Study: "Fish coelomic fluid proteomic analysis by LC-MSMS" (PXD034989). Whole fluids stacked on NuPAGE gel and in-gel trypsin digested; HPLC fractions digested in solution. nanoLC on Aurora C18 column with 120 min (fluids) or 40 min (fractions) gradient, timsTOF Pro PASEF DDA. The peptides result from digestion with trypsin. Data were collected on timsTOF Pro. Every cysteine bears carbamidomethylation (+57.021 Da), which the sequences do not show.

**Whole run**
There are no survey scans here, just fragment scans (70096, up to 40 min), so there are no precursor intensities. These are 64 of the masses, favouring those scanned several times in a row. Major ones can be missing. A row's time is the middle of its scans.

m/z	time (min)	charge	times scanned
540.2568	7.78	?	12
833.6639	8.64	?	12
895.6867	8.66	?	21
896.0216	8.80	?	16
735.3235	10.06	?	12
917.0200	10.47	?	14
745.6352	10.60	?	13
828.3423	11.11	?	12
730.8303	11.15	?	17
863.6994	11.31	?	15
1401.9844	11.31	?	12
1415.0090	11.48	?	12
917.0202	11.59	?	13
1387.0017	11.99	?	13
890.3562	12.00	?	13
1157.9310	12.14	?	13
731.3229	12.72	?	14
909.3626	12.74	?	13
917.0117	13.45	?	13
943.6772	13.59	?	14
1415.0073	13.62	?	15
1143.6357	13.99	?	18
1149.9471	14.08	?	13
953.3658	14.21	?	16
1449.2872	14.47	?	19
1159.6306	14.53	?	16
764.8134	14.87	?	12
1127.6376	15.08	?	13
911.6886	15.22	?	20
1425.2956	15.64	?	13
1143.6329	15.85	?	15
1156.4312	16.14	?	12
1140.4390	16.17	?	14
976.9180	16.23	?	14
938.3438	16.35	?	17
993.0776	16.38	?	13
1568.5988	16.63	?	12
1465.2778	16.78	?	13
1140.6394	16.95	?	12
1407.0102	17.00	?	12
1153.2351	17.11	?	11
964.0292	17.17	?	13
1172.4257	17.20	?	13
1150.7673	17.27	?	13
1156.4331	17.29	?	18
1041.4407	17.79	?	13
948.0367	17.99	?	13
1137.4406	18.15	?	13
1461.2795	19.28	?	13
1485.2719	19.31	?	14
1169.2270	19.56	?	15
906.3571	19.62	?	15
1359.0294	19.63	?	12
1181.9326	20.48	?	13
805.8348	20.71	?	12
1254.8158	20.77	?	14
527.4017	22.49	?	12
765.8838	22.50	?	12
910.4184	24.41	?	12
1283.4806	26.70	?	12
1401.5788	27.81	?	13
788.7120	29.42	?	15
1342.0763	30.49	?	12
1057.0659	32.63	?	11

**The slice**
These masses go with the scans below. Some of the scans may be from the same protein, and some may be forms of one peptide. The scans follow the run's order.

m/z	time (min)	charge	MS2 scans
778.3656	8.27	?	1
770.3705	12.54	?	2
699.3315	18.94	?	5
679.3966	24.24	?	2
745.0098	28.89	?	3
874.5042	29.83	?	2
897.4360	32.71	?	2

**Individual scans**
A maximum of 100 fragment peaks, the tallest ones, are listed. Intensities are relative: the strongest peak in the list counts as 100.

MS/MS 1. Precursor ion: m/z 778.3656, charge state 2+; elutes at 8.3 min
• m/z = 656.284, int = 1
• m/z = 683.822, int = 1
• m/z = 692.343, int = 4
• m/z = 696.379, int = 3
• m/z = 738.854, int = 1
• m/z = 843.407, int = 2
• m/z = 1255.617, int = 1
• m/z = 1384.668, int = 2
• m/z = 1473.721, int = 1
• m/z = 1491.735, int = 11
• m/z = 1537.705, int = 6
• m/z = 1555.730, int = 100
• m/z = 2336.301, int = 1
Peak annotations: precursor (1555.730); y12++ (692.343); y6 (696.379); y7 (843.407); y11 (1255.617); y12-NH3++ (683.822)
Peptide: GDQGNQLM(+15.99)HQNAVK
Confidence in the match: probable, 90%

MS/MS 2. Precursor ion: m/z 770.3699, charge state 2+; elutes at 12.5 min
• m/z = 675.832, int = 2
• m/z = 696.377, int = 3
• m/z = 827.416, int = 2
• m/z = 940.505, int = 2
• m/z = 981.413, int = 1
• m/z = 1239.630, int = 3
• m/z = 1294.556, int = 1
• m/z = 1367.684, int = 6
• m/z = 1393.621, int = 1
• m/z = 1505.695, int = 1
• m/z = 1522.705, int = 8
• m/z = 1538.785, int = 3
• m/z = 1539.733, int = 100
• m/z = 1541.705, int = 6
Relative to scan 1, the neutral mass is about 15.99 Da lighter. Recurring here: scan 1's y6. Shifted by that mass: that scan's y7 to 827.416, y11 to 1239.630.
Peak annotations: precursor (1539.733); y12 (1367.684); y11 (1239.630); y6 (696.377); y7 (827.416); y8 (940.505); y12-NH3++ (675.832); b12 (1294.556); b13 (1393.621); b9 (981.413)
Peptide: GDQGNQLMHQNAVK
Confidence in the match: secure, 99%

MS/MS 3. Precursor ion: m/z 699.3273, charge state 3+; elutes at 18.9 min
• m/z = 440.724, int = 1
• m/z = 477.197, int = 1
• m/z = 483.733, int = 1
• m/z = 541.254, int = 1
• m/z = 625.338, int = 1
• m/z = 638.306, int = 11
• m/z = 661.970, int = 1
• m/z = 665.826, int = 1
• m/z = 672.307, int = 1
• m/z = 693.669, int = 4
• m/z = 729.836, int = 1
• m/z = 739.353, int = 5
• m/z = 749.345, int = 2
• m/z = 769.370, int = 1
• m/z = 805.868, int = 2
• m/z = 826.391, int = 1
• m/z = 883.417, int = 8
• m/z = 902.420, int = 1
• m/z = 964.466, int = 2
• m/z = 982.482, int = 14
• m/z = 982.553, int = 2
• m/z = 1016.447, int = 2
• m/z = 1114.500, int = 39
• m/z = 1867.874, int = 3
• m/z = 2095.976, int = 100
Peak annotations: precursor (2095.976); y9 (1114.500); b9 (982.482); y5 (638.306); b8 (883.417); y6 (739.353); y16 (1867.874); y14++ (805.868); b9-H2O (964.466); b7 (826.391); b13++ (729.836); y4 (541.254); b14-H2O++ (769.370); y7 (902.420); int. PDYT (477.197)
Peptide: IDEKNPEGVPDYTPPCHK
Confidence in the match: secure, 99%

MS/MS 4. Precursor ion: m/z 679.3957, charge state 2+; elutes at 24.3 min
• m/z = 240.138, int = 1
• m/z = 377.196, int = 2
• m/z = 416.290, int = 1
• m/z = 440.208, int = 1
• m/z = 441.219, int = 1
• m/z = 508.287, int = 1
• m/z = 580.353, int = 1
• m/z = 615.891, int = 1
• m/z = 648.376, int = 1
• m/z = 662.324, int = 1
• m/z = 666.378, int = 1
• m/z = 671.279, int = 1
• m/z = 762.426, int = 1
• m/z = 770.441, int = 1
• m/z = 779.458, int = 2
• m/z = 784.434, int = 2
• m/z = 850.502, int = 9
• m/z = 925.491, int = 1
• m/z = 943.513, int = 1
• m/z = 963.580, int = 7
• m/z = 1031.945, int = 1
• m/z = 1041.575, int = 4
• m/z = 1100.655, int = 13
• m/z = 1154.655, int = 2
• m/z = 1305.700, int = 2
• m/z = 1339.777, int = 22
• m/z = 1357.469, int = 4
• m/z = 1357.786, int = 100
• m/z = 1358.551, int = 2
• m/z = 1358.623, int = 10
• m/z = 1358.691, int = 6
Peak annotations: precursor (1357.786); y10 (1100.655); y8 (850.502); y9 (963.580); b9 (1041.575); b10 (1154.655); y7 (779.458); b3-H2O (377.196); y6 (666.378); b2-H2O (240.138); b7-NH3 (762.426); y4 (416.290); b4 (508.287); b8-NH3 (925.491); y6-H2O (648.376)
Peptide: EKHIALSYVIGK
Confidence in the match: secure, 99%

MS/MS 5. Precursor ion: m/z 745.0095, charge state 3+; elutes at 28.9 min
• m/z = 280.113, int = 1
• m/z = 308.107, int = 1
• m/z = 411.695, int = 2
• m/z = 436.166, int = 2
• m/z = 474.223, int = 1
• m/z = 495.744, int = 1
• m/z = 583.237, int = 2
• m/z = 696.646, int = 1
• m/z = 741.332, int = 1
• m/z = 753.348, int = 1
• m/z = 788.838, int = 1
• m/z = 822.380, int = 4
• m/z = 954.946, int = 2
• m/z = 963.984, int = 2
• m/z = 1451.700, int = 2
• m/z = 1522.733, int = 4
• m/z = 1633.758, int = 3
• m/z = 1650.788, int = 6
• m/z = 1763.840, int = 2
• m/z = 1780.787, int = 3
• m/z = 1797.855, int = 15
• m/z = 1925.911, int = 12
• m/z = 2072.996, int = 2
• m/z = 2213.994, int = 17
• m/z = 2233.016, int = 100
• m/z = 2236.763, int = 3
Peak annotations: precursor (2233.016); y15 (1797.855); y16 (1925.911); y14 (1650.788); y13 (1522.733); y14-NH3 (1633.758); y17 (2072.996); y12 (1451.700); b4 (583.237); b3 (436.166); y16-NH3++ (954.946); a2 (280.113); b2 (308.107); y13-NH3++ (753.348)
Peptide: CFQFQAPHVESDEVQHFK
Confidence in the match: probable, 90%

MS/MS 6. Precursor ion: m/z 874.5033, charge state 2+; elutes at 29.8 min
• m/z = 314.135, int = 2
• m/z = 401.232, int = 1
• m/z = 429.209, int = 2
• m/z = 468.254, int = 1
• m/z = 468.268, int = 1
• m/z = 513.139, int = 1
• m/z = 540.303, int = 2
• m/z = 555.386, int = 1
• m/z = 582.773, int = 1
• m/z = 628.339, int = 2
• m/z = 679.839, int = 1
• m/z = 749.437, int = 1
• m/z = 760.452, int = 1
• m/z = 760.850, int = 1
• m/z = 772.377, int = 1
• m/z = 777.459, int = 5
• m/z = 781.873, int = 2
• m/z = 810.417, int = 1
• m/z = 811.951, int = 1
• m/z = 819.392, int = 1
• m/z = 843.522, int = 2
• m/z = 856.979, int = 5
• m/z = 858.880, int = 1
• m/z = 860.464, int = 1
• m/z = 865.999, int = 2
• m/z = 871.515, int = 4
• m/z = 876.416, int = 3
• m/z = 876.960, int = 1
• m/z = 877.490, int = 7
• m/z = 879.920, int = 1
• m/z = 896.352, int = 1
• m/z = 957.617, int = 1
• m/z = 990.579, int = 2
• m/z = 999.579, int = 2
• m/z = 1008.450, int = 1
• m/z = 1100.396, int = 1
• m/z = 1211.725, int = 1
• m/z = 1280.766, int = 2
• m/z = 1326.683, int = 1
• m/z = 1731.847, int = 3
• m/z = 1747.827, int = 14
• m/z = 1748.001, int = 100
Peak annotations: precursor (1748.001); y8 (877.490); y14++ (777.459); b8 (871.515); precursor-NH3++ (865.999); b3-H2O (314.135); b12 (1280.766); b9 (999.579); a8 (843.522); b5-H2O (540.303); y9 (990.579); y7 (749.437); y8-NH3 (860.464); y4 (468.254)
Peptide: GHHILSLIQPIAPHSK
Confidence in the match: probable, 90%

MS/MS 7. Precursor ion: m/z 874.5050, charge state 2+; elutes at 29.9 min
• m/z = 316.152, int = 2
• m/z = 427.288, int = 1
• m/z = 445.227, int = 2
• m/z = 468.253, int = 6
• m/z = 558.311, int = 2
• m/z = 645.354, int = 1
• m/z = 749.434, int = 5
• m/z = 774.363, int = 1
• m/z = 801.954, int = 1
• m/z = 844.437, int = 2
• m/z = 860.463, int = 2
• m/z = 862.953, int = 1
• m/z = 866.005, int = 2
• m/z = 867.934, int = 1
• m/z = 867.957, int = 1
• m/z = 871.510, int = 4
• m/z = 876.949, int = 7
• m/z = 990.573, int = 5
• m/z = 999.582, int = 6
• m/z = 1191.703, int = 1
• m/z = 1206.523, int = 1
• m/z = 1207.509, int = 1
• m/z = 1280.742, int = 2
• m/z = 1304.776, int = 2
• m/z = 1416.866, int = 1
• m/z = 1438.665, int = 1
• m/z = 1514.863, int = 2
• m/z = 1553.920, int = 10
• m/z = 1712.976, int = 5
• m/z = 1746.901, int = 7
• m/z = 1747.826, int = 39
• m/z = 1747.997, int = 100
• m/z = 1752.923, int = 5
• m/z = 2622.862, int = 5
The same precursor as scan 6 and at about the same time. Shared peaks include that scan's b8, b9, b12, y4, y7 and y9.
Peak annotations: precursor (1747.997); y14 (1553.920); y4 (468.253); b9 (999.582); y9 (990.573); y7 (749.434); b8 (871.510); b5 (558.311); y8-NH3 (860.463); b14 (1514.863); b12 (1280.742); precursor-NH3++ (866.005); b4 (445.227); b11-H2O (1191.703); y13 (1416.866); b6 (645.354)
Peptide: GHHILSLIQPIAPHSK
Confidence in the match: secure, 99%

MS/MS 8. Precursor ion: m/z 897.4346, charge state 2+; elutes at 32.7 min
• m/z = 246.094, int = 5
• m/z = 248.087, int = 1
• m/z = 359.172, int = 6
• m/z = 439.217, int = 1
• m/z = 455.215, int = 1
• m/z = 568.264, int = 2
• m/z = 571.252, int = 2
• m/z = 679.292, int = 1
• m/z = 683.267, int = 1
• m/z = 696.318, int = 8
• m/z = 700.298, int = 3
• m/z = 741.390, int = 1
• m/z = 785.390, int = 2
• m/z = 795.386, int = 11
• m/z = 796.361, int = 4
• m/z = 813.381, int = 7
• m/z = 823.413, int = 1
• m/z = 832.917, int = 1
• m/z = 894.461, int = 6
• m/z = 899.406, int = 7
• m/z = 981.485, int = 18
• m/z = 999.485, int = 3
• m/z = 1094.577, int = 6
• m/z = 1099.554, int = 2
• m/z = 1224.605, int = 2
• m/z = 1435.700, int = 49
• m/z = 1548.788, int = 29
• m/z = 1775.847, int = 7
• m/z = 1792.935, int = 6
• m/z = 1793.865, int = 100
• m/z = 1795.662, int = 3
Peak annotations: precursor (1793.865); y12 (1435.700); y13 (1548.788); y8 (981.485); y6 (795.386); y5 (696.318); b7 (813.381); y9 (1094.577); y7 (894.461); b3 (359.172); b2 (246.094); b7-NH3 (796.361); b6 (700.298); b9 (999.485); a7 (785.390); b5 (571.252); y4 (568.264); y14-NH3++ (823.413); y5-NH3 (679.292); y3 (439.217); b6-NH3 (683.267); int. LPDE (455.215)
Peptide: MNLPDEISVVQEEYK
Confidence in the match: secure, 99%

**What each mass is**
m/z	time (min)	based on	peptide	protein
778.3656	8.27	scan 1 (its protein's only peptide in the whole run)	GDQGNQLM(+15.99)HQNAVK	Gamma-interferon-inducible lysosomal thiol reductase (A0A8C7URZ0) (rests on one peptide)
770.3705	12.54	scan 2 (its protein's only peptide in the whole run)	GDQGNQLMHQNAVK	Gamma-interferon-inducible lysosomal thiol reductase (A0A8C7URZ0) (rests on one peptide)
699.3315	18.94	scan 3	IDEKNPEGVPDYTPPCHK	Alpha-2-macroglobulin-like (A0A8C7UWG2)
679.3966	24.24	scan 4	EKHIALSYVIGK	Alpha-2-macroglobulin-like (A0A8C7UWG2)
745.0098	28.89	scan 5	CFQFQAPHVESDEVQHFK	Alpha-2-macroglobulin-like (A0A8C7UWG2)
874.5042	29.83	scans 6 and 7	GHHILSLIQPIAPHSK	Alpha-2-macroglobulin-like (A0A8C7UWG2)
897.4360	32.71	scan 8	MNLPDEISVVQEEYK	Alpha-2-macroglobulin-like (A0A8C7UWG2)

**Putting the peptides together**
- Scans 3, 4, 5, 6, 7 and 8: 5 peptides of Alpha-2-macroglobulin-like (LOC110507159, A0A8C7UWG2, Oncorhynchus mykiss). These scans cover residues 85-102, 230-244, 279-296, 347-358 and 454-469 of its 1461 residues.